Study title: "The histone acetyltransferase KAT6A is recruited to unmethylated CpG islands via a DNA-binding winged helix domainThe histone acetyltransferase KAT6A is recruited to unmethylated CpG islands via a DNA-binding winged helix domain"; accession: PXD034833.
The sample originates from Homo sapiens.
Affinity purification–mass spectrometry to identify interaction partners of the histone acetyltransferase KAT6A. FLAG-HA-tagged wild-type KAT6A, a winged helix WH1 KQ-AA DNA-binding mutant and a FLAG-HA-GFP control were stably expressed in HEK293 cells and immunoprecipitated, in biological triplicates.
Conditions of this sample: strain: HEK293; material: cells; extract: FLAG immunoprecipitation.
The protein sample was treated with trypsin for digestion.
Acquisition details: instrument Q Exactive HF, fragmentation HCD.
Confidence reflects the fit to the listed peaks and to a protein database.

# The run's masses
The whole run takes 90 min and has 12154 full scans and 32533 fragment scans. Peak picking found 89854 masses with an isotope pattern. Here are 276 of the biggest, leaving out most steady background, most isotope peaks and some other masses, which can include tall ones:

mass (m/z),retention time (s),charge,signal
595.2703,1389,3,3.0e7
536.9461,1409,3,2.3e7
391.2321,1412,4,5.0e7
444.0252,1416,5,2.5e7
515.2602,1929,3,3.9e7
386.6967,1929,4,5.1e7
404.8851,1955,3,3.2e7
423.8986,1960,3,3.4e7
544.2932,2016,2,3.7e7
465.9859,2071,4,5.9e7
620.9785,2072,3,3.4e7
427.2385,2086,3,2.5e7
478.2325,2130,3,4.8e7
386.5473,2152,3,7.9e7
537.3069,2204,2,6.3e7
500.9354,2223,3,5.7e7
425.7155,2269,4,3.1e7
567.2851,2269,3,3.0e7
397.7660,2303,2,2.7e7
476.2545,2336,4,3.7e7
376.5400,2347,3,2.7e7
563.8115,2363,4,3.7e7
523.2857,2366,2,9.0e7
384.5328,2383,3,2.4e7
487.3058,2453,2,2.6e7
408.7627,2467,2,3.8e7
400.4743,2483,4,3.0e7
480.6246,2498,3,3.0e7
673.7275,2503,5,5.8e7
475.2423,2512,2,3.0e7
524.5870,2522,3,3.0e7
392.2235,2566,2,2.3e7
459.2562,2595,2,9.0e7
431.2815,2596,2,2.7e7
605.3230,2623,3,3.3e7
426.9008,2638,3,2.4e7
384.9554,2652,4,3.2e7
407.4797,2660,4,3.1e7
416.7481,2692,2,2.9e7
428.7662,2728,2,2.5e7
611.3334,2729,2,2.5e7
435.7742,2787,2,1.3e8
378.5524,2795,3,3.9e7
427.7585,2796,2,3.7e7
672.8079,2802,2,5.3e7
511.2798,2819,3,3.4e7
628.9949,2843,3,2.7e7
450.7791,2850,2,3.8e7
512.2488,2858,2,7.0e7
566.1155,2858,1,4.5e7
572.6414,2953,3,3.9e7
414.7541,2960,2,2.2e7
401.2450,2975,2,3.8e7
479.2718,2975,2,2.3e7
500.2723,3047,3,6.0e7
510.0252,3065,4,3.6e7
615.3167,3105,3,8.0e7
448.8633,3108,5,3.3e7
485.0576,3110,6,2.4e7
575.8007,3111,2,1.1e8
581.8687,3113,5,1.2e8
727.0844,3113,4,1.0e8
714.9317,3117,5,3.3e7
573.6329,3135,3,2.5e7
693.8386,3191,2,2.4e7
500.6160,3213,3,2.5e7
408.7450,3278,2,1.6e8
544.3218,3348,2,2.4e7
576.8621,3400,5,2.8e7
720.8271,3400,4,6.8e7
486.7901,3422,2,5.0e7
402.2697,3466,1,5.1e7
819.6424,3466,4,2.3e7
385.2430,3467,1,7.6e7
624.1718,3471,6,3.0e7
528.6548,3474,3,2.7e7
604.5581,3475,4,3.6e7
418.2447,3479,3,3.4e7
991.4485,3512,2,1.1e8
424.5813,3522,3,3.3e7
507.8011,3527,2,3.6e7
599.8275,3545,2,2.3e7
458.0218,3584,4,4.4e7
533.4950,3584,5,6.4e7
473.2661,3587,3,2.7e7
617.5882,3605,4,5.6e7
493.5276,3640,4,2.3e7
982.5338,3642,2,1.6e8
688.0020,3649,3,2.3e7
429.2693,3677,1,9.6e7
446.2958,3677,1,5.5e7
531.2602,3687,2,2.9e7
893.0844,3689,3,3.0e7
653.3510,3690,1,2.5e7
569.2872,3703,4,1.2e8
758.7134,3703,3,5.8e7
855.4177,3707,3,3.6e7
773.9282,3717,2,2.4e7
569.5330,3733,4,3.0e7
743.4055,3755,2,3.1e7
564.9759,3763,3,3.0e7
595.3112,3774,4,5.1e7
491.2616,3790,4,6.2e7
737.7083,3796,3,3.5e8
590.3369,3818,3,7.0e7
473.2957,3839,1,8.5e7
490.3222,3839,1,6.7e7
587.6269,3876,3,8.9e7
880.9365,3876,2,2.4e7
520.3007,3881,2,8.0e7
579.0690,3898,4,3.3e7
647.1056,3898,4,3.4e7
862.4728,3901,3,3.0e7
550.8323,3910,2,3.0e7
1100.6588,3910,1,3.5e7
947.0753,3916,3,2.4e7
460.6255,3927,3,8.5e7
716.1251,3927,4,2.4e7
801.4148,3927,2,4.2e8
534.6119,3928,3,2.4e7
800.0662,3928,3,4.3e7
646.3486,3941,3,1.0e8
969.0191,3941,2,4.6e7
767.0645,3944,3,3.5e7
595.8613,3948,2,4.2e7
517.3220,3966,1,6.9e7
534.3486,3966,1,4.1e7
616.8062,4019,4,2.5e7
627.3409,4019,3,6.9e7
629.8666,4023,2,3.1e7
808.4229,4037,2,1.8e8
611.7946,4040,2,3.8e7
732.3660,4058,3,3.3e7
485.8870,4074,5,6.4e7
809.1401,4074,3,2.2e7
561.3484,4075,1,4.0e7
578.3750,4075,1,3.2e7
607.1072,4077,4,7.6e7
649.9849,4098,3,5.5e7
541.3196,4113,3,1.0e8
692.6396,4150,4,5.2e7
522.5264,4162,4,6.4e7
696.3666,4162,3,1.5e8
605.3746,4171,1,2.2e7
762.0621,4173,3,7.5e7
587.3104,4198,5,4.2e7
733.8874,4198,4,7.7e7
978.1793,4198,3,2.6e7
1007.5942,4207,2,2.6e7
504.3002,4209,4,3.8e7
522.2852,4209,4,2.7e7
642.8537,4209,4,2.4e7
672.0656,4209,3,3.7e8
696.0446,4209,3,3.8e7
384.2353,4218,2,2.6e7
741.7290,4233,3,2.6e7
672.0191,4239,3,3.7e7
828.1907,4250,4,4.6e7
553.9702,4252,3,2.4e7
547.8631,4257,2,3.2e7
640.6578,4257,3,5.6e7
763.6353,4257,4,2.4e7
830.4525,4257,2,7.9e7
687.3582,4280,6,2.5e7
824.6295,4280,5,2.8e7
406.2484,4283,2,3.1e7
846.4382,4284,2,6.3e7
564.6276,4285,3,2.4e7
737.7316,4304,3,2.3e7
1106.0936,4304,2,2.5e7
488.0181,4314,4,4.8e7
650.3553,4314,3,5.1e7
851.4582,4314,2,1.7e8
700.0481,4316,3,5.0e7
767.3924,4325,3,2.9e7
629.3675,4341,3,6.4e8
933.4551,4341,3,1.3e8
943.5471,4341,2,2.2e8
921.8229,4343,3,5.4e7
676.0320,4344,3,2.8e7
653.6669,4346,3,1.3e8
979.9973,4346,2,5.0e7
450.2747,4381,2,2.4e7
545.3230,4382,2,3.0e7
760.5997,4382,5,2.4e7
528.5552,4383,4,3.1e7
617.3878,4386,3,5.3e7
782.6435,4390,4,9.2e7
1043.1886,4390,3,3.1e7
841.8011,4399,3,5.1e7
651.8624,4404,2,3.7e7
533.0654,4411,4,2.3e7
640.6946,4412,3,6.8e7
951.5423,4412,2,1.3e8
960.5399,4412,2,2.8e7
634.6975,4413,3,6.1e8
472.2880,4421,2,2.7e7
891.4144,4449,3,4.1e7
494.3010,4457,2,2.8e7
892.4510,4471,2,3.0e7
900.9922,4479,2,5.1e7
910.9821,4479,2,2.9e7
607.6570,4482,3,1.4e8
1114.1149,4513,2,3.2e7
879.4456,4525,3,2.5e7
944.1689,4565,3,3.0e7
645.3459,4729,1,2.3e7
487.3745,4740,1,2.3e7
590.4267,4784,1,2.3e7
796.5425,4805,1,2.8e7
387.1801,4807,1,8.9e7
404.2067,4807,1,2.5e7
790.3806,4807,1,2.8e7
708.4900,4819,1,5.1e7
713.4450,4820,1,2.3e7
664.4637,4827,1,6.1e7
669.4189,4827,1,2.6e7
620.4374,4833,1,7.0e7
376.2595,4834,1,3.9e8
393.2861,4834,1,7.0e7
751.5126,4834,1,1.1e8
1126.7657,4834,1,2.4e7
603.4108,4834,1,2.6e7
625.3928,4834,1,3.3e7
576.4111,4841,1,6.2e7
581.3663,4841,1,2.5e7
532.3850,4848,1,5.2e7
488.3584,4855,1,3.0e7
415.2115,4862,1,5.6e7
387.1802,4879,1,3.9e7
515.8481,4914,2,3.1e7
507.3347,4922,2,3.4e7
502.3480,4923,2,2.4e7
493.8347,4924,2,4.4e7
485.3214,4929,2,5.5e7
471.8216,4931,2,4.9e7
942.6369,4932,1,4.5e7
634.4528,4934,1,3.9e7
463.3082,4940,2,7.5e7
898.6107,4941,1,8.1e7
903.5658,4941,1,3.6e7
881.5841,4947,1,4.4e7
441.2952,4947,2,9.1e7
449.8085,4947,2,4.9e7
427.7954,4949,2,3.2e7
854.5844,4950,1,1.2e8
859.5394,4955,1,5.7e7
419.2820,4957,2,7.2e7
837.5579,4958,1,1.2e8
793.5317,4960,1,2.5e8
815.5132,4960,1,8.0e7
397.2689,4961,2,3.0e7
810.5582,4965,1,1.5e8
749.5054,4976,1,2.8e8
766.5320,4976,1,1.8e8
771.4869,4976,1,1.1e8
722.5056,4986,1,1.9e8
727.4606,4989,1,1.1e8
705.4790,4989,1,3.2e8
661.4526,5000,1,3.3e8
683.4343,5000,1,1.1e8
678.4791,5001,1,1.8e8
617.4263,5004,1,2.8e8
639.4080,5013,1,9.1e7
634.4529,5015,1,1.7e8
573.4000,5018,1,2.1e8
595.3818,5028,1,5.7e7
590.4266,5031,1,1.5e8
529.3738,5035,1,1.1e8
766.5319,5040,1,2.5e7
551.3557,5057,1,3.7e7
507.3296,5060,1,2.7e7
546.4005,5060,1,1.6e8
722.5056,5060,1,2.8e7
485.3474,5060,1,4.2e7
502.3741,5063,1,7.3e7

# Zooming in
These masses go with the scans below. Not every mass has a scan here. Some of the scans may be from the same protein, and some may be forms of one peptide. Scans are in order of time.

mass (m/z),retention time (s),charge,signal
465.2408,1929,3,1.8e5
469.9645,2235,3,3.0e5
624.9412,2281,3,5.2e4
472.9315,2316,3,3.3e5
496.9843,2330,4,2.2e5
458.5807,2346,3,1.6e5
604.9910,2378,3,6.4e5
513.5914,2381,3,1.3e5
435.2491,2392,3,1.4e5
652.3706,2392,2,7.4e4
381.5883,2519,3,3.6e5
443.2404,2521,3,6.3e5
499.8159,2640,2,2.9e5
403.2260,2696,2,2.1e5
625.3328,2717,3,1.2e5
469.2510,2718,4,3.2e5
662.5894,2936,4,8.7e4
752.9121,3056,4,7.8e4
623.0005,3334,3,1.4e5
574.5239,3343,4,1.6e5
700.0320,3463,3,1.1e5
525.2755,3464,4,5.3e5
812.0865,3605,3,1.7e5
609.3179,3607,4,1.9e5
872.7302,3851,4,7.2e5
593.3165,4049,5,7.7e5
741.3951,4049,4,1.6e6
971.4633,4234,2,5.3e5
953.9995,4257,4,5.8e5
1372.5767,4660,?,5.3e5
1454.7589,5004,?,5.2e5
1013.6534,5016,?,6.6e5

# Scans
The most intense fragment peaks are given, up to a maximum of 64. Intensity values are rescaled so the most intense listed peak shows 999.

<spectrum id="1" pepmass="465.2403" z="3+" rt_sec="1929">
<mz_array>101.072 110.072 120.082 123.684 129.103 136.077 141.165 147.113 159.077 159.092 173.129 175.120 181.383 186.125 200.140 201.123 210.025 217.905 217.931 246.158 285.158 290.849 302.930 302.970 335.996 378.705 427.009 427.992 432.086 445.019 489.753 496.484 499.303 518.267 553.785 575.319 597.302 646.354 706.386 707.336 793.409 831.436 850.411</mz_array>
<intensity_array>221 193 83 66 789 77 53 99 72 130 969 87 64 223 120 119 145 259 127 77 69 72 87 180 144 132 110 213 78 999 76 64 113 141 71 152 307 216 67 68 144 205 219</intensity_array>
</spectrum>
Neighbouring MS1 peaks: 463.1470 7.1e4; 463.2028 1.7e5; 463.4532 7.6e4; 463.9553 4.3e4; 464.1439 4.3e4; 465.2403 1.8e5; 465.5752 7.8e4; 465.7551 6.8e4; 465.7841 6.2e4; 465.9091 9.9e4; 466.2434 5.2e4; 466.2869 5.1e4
Peptide: TVSAGKGSATSNWK (very likely)
From: Transcriptional repressor p66-alpha (GATAD2A, Q86YP4)
Peak annotations:
y1-H2O+ 129.10
y1+ 147.11
immonium W 159.09
a2+ 173.13
b2+ 201.12
y9++ 489.75
y10++ 518.27
y11++ 553.79
y12++ 597.30
y8+ 850.41

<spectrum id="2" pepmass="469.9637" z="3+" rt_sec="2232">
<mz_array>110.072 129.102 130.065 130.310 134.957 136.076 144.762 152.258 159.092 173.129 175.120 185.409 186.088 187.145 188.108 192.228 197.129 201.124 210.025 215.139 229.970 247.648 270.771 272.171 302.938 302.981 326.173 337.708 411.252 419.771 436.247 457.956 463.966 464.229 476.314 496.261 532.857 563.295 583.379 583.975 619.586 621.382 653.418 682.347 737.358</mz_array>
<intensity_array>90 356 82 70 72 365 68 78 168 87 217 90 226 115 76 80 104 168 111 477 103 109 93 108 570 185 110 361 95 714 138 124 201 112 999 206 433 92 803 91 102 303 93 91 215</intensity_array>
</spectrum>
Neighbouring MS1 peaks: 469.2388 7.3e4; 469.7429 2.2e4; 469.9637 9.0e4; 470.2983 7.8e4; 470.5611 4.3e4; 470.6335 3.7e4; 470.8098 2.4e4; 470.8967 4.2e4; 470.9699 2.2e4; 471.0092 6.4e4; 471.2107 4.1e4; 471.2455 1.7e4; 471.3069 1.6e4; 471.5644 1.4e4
Peptide: ELTLLGKPKRPR (near certain)
From: Transcription factor A, mitochondrial (TFAM, Q00059)
Peak annotations:
y1+ 175.12
a2+ 215.14
y2+ 272.17
b3-H2O+ 326.17
y3-NH3+ 411.25
y7++ 419.77
p-H2O+++ 463.97
y8++ 476.31
y9++ 532.86
y10++ 583.38
y5+ 653.42

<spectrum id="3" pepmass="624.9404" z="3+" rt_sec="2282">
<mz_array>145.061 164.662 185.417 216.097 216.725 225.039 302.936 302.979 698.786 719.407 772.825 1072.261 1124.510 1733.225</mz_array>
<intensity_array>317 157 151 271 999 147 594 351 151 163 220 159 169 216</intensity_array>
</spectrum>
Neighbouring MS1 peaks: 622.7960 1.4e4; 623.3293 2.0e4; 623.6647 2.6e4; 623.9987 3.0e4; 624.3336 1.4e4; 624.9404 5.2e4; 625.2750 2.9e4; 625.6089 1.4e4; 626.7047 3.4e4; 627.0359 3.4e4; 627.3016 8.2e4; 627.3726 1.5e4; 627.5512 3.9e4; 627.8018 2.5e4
Peptide: SGAIMC[Carbamidomethyl]ENC[Carbamidomethyl]MTTNQKK (very likely)
From: Transcriptional repressor p66-alpha (GATAD2A, Q86YP4)
Peak annotations:
b2+ 145.06
b3+ 216.10
y11-NH3++ 698.79
y6+ 719.41
y12++ 772.83
y9+ 1124.51

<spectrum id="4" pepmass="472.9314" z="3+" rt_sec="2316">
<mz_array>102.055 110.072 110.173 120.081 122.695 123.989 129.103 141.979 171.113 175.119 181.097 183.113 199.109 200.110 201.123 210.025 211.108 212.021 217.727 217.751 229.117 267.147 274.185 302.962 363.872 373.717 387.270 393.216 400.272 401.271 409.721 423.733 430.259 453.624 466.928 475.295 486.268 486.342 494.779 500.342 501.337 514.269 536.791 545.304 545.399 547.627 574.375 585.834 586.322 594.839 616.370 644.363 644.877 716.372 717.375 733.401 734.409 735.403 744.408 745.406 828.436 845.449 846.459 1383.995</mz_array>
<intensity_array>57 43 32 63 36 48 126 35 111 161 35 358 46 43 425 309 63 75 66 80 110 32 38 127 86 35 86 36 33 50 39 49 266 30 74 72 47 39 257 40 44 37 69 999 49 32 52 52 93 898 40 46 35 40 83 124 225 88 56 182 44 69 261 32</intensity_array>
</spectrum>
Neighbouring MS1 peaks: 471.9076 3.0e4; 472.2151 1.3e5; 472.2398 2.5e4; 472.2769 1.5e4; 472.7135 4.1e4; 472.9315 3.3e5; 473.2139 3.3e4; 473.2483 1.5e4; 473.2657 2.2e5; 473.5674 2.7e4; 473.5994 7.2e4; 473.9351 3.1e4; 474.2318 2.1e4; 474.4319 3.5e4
Peptide: EVVTEIRDKATR (near certain)
From: RNA-binding protein NOB1 (NOB1, Q9ULX3)
Peak annotations:
a1+ 102.06
y1+ 175.12
a2+ 201.12
b2-H2O+ 211.11
b2+ 229.12
y9+++ 363.87
y6++ 373.72
y7++ 430.26
p-H2O+++ 466.93
y4+ 475.30
y8-NH3++ 486.27
y8++ 494.78
y9-NH3++ 536.79
y9++ 545.30
y10-H2O++ 585.83
y10-NH3++ 586.32
y10++ 594.84

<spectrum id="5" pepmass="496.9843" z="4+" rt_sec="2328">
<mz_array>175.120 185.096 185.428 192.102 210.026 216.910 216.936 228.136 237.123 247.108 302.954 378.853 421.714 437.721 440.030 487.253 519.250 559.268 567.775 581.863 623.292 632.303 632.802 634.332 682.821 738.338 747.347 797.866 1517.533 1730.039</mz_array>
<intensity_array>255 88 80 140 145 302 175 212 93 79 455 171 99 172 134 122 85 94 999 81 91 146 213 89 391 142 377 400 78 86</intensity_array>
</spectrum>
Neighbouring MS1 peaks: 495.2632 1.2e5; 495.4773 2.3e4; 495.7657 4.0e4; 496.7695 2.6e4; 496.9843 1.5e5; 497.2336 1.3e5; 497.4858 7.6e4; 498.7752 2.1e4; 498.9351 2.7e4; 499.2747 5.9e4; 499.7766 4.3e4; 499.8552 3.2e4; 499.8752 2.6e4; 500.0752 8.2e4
Peptide: VQYTETEPYHNYRER (near certain)
From: Zinc finger CCCH domain-containing protein 18 (ZC3H18, Q86VM9)
Peak annotations:
y1+ 175.12
b2+ 228.14
y8+++ 378.85
y6++ 437.72
y7++ 519.25
y8-NH3++ 559.27
y8++ 567.78
y9-H2O++ 623.29
y9++ 632.30
y9++ isotope 632.80
y10++ 682.82
y11-H2O++ 738.34
y11++ 747.35
y12++ 797.87

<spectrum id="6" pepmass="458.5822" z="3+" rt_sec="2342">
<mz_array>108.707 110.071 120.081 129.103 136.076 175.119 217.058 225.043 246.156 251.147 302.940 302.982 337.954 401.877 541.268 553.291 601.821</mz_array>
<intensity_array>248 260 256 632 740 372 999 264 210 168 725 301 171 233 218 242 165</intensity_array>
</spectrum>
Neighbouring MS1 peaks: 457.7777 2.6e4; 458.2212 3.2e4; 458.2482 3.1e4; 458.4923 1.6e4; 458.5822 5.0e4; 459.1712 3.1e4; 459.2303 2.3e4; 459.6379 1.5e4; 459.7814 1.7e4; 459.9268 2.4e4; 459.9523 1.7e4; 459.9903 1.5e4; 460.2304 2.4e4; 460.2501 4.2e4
Peptide: not identified

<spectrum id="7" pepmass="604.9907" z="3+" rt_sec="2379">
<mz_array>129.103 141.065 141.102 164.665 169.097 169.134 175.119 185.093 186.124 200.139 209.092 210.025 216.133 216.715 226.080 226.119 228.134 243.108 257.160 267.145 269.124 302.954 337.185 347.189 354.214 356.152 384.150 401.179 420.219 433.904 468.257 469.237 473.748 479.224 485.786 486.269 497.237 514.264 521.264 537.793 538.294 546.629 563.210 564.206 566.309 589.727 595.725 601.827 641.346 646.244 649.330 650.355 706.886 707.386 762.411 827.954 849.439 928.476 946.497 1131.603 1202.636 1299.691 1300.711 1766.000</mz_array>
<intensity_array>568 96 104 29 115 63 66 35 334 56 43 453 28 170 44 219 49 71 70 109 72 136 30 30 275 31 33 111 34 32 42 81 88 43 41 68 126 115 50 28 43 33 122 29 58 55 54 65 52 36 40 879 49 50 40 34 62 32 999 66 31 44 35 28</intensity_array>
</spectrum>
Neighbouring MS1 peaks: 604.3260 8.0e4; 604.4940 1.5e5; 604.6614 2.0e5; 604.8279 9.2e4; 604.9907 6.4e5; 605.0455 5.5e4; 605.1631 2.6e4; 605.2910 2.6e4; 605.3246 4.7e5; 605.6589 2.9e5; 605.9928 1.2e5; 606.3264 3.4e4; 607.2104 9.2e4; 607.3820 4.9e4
Peptide: GTQNIPAGKPSLQTSSAR (near certain)
From: Transcriptional repressor p66-alpha (GATAD2A, Q86YP4)
Peak annotations:
b2-H2O+ 141.07
int. PA-CO 141.10
int. PA 169.10
y1+ 175.12
int. PS 185.09
int. GK 186.12
int. NI-CO 200.14
int. PAG 226.12
int. NI 228.13
int. QN 243.11
int. AGK 257.16
b3-H2O+ 269.12
int. PAGK 354.21
b4-NH3+ 384.15
b4+ 401.18
y4+ 420.22
y9++ 473.75
a5+ 486.27
b5-NH3+ 497.24
b5+ 514.26
y5+ 521.26
y10++ 537.79
int. PAGKPS 538.29
y11++ 566.31
y12++ 601.83
y13-H2O++ 641.35
y6+ 649.33
y13++ 650.36
y14++ 706.89
y14++ isotope 707.39
y7+ 762.41
y16++ 827.95
y8+ 849.44
y9-H2O+ 928.48
y9+ 946.50
y11+ 1131.60
y12+ 1202.64
y13+ 1299.69

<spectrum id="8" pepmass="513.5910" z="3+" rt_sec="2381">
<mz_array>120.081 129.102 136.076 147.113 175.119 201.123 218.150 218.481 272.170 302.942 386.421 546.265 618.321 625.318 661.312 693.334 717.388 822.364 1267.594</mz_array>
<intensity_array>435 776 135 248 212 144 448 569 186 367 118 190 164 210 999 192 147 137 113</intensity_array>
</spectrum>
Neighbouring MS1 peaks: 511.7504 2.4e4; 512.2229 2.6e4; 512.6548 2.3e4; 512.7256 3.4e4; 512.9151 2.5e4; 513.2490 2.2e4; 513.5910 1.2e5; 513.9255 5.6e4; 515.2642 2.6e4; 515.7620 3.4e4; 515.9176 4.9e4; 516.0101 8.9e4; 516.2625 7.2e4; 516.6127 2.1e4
Peptide: RPYEFEVERDAK (near certain)
From: Chromodomain-helicase-DNA-binding protein 6 (CHD6, Q8TD26)
Peak annotations:
immonium F 120.08
y1-H2O+ 129.10
immonium Y 136.08
y1+ 147.11
y2-NH3+ 201.12
y2+ 218.15
b4+ 546.27
y5+ 618.32
b10++ 661.31
b5+ 693.33
y6+ 717.39
y10-H2O+ 1267.59

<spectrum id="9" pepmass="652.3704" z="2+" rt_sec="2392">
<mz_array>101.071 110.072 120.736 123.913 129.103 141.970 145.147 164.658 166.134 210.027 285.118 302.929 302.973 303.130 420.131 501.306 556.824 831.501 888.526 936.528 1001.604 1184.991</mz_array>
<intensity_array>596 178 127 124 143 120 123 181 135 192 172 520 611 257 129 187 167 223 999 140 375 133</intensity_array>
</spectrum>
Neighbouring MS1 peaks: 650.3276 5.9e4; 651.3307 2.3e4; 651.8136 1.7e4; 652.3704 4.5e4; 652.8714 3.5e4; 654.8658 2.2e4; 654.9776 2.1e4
Peptide: SSQIGSSQLLKR (very likely)
From: KAT8 regulatory NSL complex subunit 3 (KANSL3, Q9P2N6)
Peak annotations:
immonium Q 101.07
b3-H2O+ 285.12
b3+ 303.13
y9++ 501.31
y10-NH3++ 556.82
y7+ 831.50
y8+ 888.53
y9+ 1001.60

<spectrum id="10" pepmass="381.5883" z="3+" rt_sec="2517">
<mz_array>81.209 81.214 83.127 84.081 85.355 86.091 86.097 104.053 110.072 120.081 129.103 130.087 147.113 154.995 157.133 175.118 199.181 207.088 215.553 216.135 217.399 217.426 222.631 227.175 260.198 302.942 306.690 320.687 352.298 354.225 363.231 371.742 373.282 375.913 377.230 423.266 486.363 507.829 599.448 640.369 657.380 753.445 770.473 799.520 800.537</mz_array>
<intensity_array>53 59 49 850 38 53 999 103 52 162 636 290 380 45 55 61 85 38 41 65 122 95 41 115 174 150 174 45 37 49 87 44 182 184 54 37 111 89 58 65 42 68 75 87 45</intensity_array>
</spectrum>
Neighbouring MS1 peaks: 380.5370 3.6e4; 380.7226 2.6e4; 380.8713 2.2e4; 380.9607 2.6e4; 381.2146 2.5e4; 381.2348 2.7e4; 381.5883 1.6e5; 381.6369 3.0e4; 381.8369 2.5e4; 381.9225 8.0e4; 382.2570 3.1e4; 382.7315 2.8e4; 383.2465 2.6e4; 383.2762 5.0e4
Peptide: KSKAELLLLK (near certain)
From: General transcription factor 3C polypeptide 2 (GTF3C2, Q8WUA4)
Peak annotations:
immonium K-NH3 84.08
immonium L/I 86.10
y1-H2O+ 129.10
y1-NH3+ 130.09
y1+ 147.11
int. LL-CO 199.18
b2+ 216.14
int. LL 227.18
y2+ 260.20
b6-NH3++ 320.69
y3+ 373.28
p-NH3+++ 375.91
b7-NH3++ 377.23
y4+ 486.36
y9++ 507.83
y5+ 599.45
b6-NH3+ 640.37
b6+ 657.38
b7-NH3+ 753.45
b7+ 770.47
y7+ 799.52

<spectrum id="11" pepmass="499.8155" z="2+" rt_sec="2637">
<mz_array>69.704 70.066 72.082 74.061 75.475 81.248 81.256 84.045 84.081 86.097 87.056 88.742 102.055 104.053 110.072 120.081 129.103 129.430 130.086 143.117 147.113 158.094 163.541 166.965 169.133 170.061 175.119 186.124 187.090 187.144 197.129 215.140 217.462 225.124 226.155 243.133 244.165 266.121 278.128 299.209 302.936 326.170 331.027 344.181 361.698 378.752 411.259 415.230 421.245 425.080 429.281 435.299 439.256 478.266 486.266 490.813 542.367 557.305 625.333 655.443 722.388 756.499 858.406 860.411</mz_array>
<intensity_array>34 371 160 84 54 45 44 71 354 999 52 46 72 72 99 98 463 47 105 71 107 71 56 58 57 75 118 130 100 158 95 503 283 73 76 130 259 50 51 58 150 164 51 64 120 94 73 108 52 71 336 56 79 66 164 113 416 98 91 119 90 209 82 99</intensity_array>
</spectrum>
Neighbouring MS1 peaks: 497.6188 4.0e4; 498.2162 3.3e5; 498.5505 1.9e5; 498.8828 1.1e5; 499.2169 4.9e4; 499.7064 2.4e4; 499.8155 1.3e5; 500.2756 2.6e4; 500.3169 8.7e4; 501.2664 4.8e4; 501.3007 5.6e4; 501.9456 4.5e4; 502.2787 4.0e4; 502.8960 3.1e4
Peptide: ELTLLGKPK (near certain)
From: Transcription factor A, mitochondrial (TFAM, Q00059)
Peak annotations:
immonium P 70.07
immonium T 74.06
immonium E-H2O 84.05
immonium K-NH3 84.08
immonium L/I 86.10
a1+ 102.06
y1-H2O+ 129.10
y1-NH3+ 130.09
y1+ 147.11
int. GK 186.12
a2+ 215.14
b2-H2O+ 225.12
y2-H2O+ 226.16
b2+ 243.13
y2+ 244.17
int. LGK 299.21
b3-H2O+ 326.17
b3+ 344.18
y7++ 378.75
y4+ 429.28
y8++ 435.30
b4-H2O+ 439.26
p-H2O++ 490.81
y5+ 542.37
y6+ 655.44
y7+ 756.50

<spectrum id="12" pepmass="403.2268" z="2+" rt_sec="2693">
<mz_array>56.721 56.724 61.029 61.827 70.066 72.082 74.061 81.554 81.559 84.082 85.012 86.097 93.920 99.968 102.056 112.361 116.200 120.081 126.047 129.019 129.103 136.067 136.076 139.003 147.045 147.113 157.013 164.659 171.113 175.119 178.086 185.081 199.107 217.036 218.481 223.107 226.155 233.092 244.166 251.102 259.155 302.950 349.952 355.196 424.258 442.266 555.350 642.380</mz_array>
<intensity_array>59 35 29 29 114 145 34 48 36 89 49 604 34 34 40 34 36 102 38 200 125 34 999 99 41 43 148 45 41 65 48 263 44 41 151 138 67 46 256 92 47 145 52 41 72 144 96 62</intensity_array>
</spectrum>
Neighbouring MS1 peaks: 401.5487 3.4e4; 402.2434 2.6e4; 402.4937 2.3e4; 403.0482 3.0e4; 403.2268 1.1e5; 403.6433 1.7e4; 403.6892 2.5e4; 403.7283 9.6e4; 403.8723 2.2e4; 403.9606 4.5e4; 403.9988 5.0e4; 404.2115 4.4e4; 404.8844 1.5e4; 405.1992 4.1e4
Peptide: YSLPTPK (near certain)
From: RNA-binding protein NOB1 (NOB1, Q9ULX3)
Peak annotations:
immonium P 70.07
immonium T 74.06
immonium K-NH3 84.08
immonium L/I 86.10
y1-H2O+ 129.10
immonium Y 136.08
y1+ 147.11
int. PT-CO 171.11
int. PT 199.11
a2+ 223.11
y2-H2O+ 226.16
b2-H2O+ 233.09
y2+ 244.17
b2+ 251.10
y4-H2O+ 424.26
y4+ 442.27
y5+ 555.35
y6+ 642.38

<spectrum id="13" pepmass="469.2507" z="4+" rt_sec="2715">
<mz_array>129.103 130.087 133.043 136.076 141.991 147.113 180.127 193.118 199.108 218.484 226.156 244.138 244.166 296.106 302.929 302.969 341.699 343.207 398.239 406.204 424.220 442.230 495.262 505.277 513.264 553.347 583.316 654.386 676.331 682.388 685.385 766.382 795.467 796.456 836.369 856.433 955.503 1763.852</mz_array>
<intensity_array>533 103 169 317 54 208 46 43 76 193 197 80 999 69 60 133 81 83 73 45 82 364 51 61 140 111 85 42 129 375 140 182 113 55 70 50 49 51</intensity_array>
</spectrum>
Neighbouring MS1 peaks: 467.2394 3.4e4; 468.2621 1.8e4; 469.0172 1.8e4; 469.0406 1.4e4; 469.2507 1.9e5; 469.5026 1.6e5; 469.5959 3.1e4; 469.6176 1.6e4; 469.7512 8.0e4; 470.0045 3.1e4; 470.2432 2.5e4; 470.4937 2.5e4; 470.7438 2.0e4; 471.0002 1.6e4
Peptide: VSRPLELC[Carbamidomethyl]YAPTKDPK (near certain)
From: E3 ubiquitin-protein ligase RING1 (RING1, Q06587)
Peak annotations:
y1-H2O+ 129.10
y1-NH3+ 130.09
immonium C(cam) 133.04
immonium Y 136.08
y1+ 147.11
int. PT 199.11
y2-H2O+ 226.16
y2+ 244.17
b6++ 341.70
b3+ 343.21
b7++ 398.24
int. PTKD 442.23
b5+ 553.35
b6+ 682.39
y6+ 685.39
y13++ 766.38
b7+ 795.47
b8+ 955.50

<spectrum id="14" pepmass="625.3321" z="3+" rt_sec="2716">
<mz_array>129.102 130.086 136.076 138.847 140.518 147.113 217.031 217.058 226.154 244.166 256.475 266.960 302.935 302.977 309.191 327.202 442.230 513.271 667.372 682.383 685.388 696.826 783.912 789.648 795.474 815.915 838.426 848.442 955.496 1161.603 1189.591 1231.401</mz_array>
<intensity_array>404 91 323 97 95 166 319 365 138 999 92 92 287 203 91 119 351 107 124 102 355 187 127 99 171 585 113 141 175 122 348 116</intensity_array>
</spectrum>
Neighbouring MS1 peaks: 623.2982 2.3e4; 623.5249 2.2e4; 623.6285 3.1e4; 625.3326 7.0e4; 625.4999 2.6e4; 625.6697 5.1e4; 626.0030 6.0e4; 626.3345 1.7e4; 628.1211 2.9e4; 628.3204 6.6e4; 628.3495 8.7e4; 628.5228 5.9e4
Same neutral mass as scan 13, at another charge and at about the same time. The peaks in common include that scan's b6+, b7+, b8+, y1+, y2+ and y6+.
Peptide: VSRPLELC[Carbamidomethyl]YAPTKDPK (very likely)
From: E3 ubiquitin-protein ligase RING1 (RING1, Q06587)
Peak annotations:
y1-H2O+ 129.10
y1-NH3+ 130.09
immonium Y 136.08
y1+ 147.11
y2-H2O+ 226.15
y2+ 244.17
int. PTK-H2O 309.19
int. PTK 327.20
int. PTKD 442.23
y6-H2O+ 667.37
b6+ 682.38
y6+ 685.39
b7+ 795.47
b14++ 815.92
b8+ 955.50
a10+ 1161.60
b10+ 1189.59

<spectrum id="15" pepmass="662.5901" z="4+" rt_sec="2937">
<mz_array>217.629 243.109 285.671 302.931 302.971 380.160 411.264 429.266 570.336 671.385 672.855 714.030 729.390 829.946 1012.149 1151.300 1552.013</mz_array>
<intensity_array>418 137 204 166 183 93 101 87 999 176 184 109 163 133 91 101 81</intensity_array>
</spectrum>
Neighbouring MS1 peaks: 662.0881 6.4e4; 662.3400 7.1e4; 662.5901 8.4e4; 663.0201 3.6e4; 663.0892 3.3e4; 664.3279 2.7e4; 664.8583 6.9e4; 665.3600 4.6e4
Peptide: NQGFQDETKKGSLEVANQTPGLQR with an M+2 precursor (toss-up)
From: Chromodomain-helicase-DNA-binding protein 6 (CHD6, Q8TD26), if the peptide is right
Peak annotations:
b2+ 243.11
y5++ 285.67
y5+ 570.34
y6+ 671.39

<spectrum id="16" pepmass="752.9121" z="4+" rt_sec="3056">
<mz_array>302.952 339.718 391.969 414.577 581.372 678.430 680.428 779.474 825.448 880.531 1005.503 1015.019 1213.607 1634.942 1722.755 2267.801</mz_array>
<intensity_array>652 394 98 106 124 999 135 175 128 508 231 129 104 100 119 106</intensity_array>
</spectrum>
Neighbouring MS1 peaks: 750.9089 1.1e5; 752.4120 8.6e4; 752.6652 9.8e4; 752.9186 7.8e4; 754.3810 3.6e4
Peptide: QSQIQKEATAQKPTGSVGSTVTTPPPLVR with an M+2 precursor (toss-up)
From: Transcriptional repressor p66-alpha (GATAD2A, Q86YP4), if the peptide is right
Peak annotations:
y6++ 339.72
y5+ 581.37
y6+ 678.43
y7+ 779.47
y8+ 880.53
b20-H2O++ 1005.50
b11+ 1213.61

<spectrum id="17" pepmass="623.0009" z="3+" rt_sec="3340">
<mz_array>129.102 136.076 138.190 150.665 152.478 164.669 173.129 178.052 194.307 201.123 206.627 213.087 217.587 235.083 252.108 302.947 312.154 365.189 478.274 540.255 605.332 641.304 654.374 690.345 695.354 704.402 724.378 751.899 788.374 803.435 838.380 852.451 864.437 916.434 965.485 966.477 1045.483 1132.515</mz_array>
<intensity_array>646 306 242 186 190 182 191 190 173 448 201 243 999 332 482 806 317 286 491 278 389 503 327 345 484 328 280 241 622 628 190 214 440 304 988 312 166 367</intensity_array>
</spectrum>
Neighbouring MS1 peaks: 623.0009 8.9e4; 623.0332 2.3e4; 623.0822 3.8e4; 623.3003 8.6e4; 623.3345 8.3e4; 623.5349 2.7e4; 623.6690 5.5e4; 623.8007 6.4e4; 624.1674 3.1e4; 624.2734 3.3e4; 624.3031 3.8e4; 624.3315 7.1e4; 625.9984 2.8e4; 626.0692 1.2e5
Peptide: NHLLPDIVTC[Carbamidomethyl]VQSSRK (near certain)
From: Cancer-related nucleoside-triphosphatase (NTPCR, Q9BSD7)
Peak annotations:
y1-H2O+ 129.10
b2-NH3+ 235.08
b2+ 252.11
b3+ 365.19
b4+ 478.27
y5+ 605.33
b6+ 690.35
y12++ 695.35
y6+ 704.40
y13++ 751.90
b7+ 803.44
y7+ 864.44
y8+ 965.49

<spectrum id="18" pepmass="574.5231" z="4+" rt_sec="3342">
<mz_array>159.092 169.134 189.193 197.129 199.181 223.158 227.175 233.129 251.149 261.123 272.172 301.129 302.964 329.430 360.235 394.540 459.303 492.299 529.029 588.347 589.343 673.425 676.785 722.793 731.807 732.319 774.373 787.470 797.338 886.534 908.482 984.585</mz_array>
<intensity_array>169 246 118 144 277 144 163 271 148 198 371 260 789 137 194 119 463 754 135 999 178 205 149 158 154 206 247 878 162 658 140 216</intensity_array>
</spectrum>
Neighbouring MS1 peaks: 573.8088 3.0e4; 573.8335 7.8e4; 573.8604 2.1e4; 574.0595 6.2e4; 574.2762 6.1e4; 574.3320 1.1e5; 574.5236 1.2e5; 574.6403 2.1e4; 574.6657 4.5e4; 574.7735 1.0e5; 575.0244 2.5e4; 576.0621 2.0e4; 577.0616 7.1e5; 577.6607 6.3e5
Peptide: YHNEMKSWEEQMIEVGRK with an M+1 precursor (very likely)
From: Transcription factor A, mitochondrial (TFAM, Q00059)
Peak annotations:
immonium W 159.09
b2+ 301.13
y3+ 360.24
y4+ 459.30
y5+ 588.35
b11-H2O++ 722.79
b11++ 731.81

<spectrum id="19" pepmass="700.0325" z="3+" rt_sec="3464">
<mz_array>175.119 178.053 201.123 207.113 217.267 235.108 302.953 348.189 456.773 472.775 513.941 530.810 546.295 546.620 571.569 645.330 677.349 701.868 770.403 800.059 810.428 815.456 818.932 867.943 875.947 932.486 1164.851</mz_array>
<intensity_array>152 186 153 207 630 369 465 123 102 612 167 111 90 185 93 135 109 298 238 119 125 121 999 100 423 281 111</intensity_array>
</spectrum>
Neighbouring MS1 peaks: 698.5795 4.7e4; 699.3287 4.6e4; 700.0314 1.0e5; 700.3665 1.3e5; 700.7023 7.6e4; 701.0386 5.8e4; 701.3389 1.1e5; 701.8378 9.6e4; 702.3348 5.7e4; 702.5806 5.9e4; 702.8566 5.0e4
Peptide: YAINPHLTEDQRFPQLR (near certain)
From: RNA-binding protein NOB1 (NOB1, Q9ULX3)
Peak annotations:
y1+ 175.12
a2+ 207.11
b2+ 235.11
b3+ 348.19
y7++ 472.78
y10++ 645.33
y11++ 701.87
y12++ 770.40
y13-NH3++ 810.43
y13++ 818.93
y14++ 875.95
y15++ 932.49

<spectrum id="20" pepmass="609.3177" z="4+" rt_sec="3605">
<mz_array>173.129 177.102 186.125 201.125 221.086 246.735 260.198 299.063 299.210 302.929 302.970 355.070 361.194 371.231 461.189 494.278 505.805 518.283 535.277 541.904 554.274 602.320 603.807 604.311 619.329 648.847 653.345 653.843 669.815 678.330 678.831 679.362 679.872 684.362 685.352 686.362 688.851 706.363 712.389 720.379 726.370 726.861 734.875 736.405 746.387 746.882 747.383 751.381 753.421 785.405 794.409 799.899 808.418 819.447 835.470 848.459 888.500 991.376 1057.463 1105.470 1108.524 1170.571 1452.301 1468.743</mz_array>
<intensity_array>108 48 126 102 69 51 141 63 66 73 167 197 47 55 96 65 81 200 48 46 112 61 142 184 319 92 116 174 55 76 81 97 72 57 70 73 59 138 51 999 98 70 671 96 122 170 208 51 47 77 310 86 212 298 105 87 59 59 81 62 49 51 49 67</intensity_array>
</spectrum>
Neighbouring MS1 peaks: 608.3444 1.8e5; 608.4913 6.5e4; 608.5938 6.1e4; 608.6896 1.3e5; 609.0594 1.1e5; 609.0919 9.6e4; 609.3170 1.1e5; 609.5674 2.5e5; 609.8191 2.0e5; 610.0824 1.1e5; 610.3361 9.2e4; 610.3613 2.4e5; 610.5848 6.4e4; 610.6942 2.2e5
Peptide: LGKIVDRIDNDGDGFVTTEELK (very likely)
From: Reticulocalbin-1 (RCN1, Q15293)
Peak annotations:
int. VT-CO 173.13
int. GK 186.13
int. VT 201.13
y2+ 260.20
b3+ 299.21
y3-H2O+ 371.23
int. TTEE 461.19
b9++ 505.81
y4+ 518.28
y5+ 619.33
b12++ 648.85
b13++ 706.36
y6+ 720.38
b14++ 734.88
b15-NH3++ 799.90
y7+ 819.45
b14+ 1468.74

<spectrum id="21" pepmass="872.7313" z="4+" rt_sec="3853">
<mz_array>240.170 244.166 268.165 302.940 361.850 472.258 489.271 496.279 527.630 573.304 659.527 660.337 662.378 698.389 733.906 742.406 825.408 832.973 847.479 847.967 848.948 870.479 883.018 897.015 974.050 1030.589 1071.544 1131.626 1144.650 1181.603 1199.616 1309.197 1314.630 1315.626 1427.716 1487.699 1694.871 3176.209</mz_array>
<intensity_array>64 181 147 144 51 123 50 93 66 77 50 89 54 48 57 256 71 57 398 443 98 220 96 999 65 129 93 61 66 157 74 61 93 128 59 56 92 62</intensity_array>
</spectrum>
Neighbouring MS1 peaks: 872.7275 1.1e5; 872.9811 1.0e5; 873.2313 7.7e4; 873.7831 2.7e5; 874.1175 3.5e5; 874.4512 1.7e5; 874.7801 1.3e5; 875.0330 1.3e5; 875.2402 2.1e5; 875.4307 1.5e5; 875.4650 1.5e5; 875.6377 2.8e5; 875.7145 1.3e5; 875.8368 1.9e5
Peptide: KGPKRPQQPNPPSAPLVPGLLDQSNPLSTPMPK with an M+1 precursor (very likely)
From: General transcription factor 3C polypeptide 2 (GTF3C2, Q8WUA4)
Peak annotations:
y2+ 244.17
int. PGL 268.17
y4+ 472.26
int. PGLLD 496.28
b15+++ 527.63
y5+ 573.30
y6+ 660.34
b13-NH3++ 698.39
b14-NH3++ 733.91
b14++ 742.41
b16++ 847.48
y8+ 870.48
b17++ 897.02
b19++ 974.05
b20++ 1030.59
y10+ 1071.54
b10+ 1131.63
b22++ 1144.65
y11-H2O+ 1181.60
y11+ 1199.62
b25++ 1309.20
y12+ 1314.63
y12+ isotope 1315.63
y13+ 1427.72
y16+ 1694.87

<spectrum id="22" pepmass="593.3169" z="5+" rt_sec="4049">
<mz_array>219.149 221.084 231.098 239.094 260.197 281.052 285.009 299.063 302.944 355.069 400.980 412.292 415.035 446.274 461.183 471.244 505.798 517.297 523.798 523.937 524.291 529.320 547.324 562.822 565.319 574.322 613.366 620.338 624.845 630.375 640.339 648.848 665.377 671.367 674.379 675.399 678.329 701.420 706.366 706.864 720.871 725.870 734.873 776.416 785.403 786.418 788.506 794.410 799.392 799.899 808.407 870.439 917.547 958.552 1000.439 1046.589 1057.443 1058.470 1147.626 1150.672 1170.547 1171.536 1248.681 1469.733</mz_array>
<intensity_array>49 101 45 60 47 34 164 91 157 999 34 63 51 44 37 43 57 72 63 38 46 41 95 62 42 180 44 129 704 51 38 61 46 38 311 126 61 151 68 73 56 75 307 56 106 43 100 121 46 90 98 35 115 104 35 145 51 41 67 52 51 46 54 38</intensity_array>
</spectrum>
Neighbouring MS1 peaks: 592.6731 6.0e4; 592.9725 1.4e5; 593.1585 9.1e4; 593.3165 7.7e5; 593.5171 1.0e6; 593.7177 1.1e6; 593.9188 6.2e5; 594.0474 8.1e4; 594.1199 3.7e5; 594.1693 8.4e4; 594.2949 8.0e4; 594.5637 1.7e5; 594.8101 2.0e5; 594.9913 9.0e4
Compared with scan 20, this peptide measures about 528.31 Da heavier. Recurring here: that scan's b9++, b12++, b13++, b14++ and y2+. Shifted by that mass: scan 20's y4+ to 1046.59 (y8+ here), y5+ to 1147.63 (y9+ here), y6+ to 1248.68 (y10+ here).
Peptide: LGKIVDRIDNDGDGFVTTEELKTWIK (near certain)
From: Reticulocalbin-1 (RCN1, Q15293)
Peak annotations:
int. TE 231.10
y2+ 260.20
b4+ 412.29
y3+ 446.27
b13+++ 471.24
b9++ 505.80
y8++ 523.80
y4+ 547.32
b10++ 562.82
y9-H2O++ 565.32
y9++ 574.32
b11++ 620.34
y10++ 624.85
b12-NH3++ 640.34
b12++ 648.85
y11-H2O++ 665.38
y11++ 674.38
b13++ 706.37
b13++ isotope 706.86
b14-H2O++ 725.87
b14++ 734.87
y6+ 788.51
b15-NH3++ 799.90
b15++ 808.41
y7+ 917.55
y8+ 1046.59
y9+ 1147.63
y10+ 1248.68

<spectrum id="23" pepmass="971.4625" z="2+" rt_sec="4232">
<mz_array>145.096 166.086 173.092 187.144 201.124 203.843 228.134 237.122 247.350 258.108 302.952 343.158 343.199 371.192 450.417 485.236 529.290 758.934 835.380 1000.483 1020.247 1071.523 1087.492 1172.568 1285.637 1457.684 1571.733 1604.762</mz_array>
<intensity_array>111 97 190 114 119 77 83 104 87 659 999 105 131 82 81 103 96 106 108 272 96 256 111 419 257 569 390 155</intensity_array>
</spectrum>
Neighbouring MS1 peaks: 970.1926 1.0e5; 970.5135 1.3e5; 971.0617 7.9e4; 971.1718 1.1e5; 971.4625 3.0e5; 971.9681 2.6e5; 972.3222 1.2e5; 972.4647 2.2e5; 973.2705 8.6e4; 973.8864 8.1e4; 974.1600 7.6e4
Peptide: AADLNGDLTATREEFTAF (near certain)
From: Reticulocalbin-1 (RCN1, Q15293)
Peak annotations:
int. TA-CO 145.10
y1+ 166.09
int. TA 173.09
int. LN 228.13
y2+ 237.12
b3+ 258.11
int. DLN 343.16
a4+ 343.20
b4+ 371.19
b5+ 485.24
y8+ 1000.48
y9+ 1071.52
y10+ 1172.57
y11+ 1285.64
b14+ 1457.68
y14+ 1571.73
b15+ 1604.76

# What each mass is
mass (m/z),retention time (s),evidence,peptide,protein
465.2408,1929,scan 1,TVSAGKGSATSNWK,GATAD2A
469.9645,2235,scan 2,ELTLLGKPKRPR,TFAM
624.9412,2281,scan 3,SGAIMC[Carbamidomethyl]ENC[Carbamidomethyl]MTTNQKK,GATAD2A
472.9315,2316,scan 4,EVVTEIRDKATR,NOB1
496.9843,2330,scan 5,VQYTETEPYHNYRER,ZC3H18
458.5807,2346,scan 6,unlabelled,-
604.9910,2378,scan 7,GTQNIPAGKPSLQTSSAR,GATAD2A
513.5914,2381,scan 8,RPYEFEVERDAK,CHD6
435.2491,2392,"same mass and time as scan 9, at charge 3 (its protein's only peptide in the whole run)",SSQIGSSQLLKR,KANSL3 (rests on one peptide)
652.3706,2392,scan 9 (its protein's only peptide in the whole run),SSQIGSSQLLKR,KANSL3 (rests on one peptide)
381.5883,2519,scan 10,KSKAELLLLK,GTF3C2
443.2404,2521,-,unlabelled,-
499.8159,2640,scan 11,ELTLLGKPK,TFAM
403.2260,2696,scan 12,YSLPTPK,NOB1
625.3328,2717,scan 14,VSRPLELC[Carbamidomethyl]YAPTKDPK,RING1
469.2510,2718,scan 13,VSRPLELC[Carbamidomethyl]YAPTKDPK,RING1
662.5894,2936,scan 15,NQGFQDETKKGSLEVANQTPGLQR with an M+2 precursor (uncertain),"CHD6, if the peptide is right"
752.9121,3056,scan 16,QSQIQKEATAQKPTGSVGSTVTTPPPLVR with an M+2 precursor (uncertain),"GATAD2A, if the peptide is right"
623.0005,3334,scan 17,NHLLPDIVTC[Carbamidomethyl]VQSSRK,NTPCR
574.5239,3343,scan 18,YHNEMKSWEEQMIEVGRK with an M+1 precursor,TFAM
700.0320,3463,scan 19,YAINPHLTEDQRFPQLR,NOB1
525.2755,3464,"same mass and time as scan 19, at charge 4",YAINPHLTEDQRFPQLR,NOB1
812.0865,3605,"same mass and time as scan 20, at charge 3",LGKIVDRIDNDGDGFVTTEELK,RCN1
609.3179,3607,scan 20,LGKIVDRIDNDGDGFVTTEELK,RCN1
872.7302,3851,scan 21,KGPKRPQQPNPPSAPLVPGLLDQSNPLSTPMPK with an M+1 precursor,GTF3C2
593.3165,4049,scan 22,LGKIVDRIDNDGDGFVTTEELKTWIK,RCN1
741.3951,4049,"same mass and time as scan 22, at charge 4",LGKIVDRIDNDGDGFVTTEELKTWIK,RCN1
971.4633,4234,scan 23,AADLNGDLTATREEFTAF,RCN1
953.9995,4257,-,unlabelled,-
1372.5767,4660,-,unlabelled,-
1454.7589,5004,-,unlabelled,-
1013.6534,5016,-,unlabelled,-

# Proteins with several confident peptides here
- Scans 1, 3 and 7: 3 peptides of Transcriptional repressor p66-alpha (GATAD2A, Q86YP4). These scans cover residues 196-213, 433-448 and 571-584 of its 633 residues. Scan 16 may belong here too.
- Scans 2, 11 and 18: 3 peptides of Transcription factor A, mitochondrial (TFAM, Q00059). These scans cover residues 148-159 and 211-228 of its 246 residues.
- Scans 4, 12 and 19: 3 peptides of RNA-binding protein NOB1 (NOB1, Q9ULX3). These scans cover residues 32-43, 324-330 and 334-350 of its 412 residues.
- Scans 10 and 21: 2 peptides of General transcription factor 3C polypeptide 2 (GTF3C2, Q8WUA4). These scans cover residues 109-141 and 146-155 of its 911 residues.
- Scans 20, 22 and 23: 3 peptides of Reticulocalbin-1 (RCN1, Q15293). These scans cover residues 84-109 and 177-194 of its 331 residues.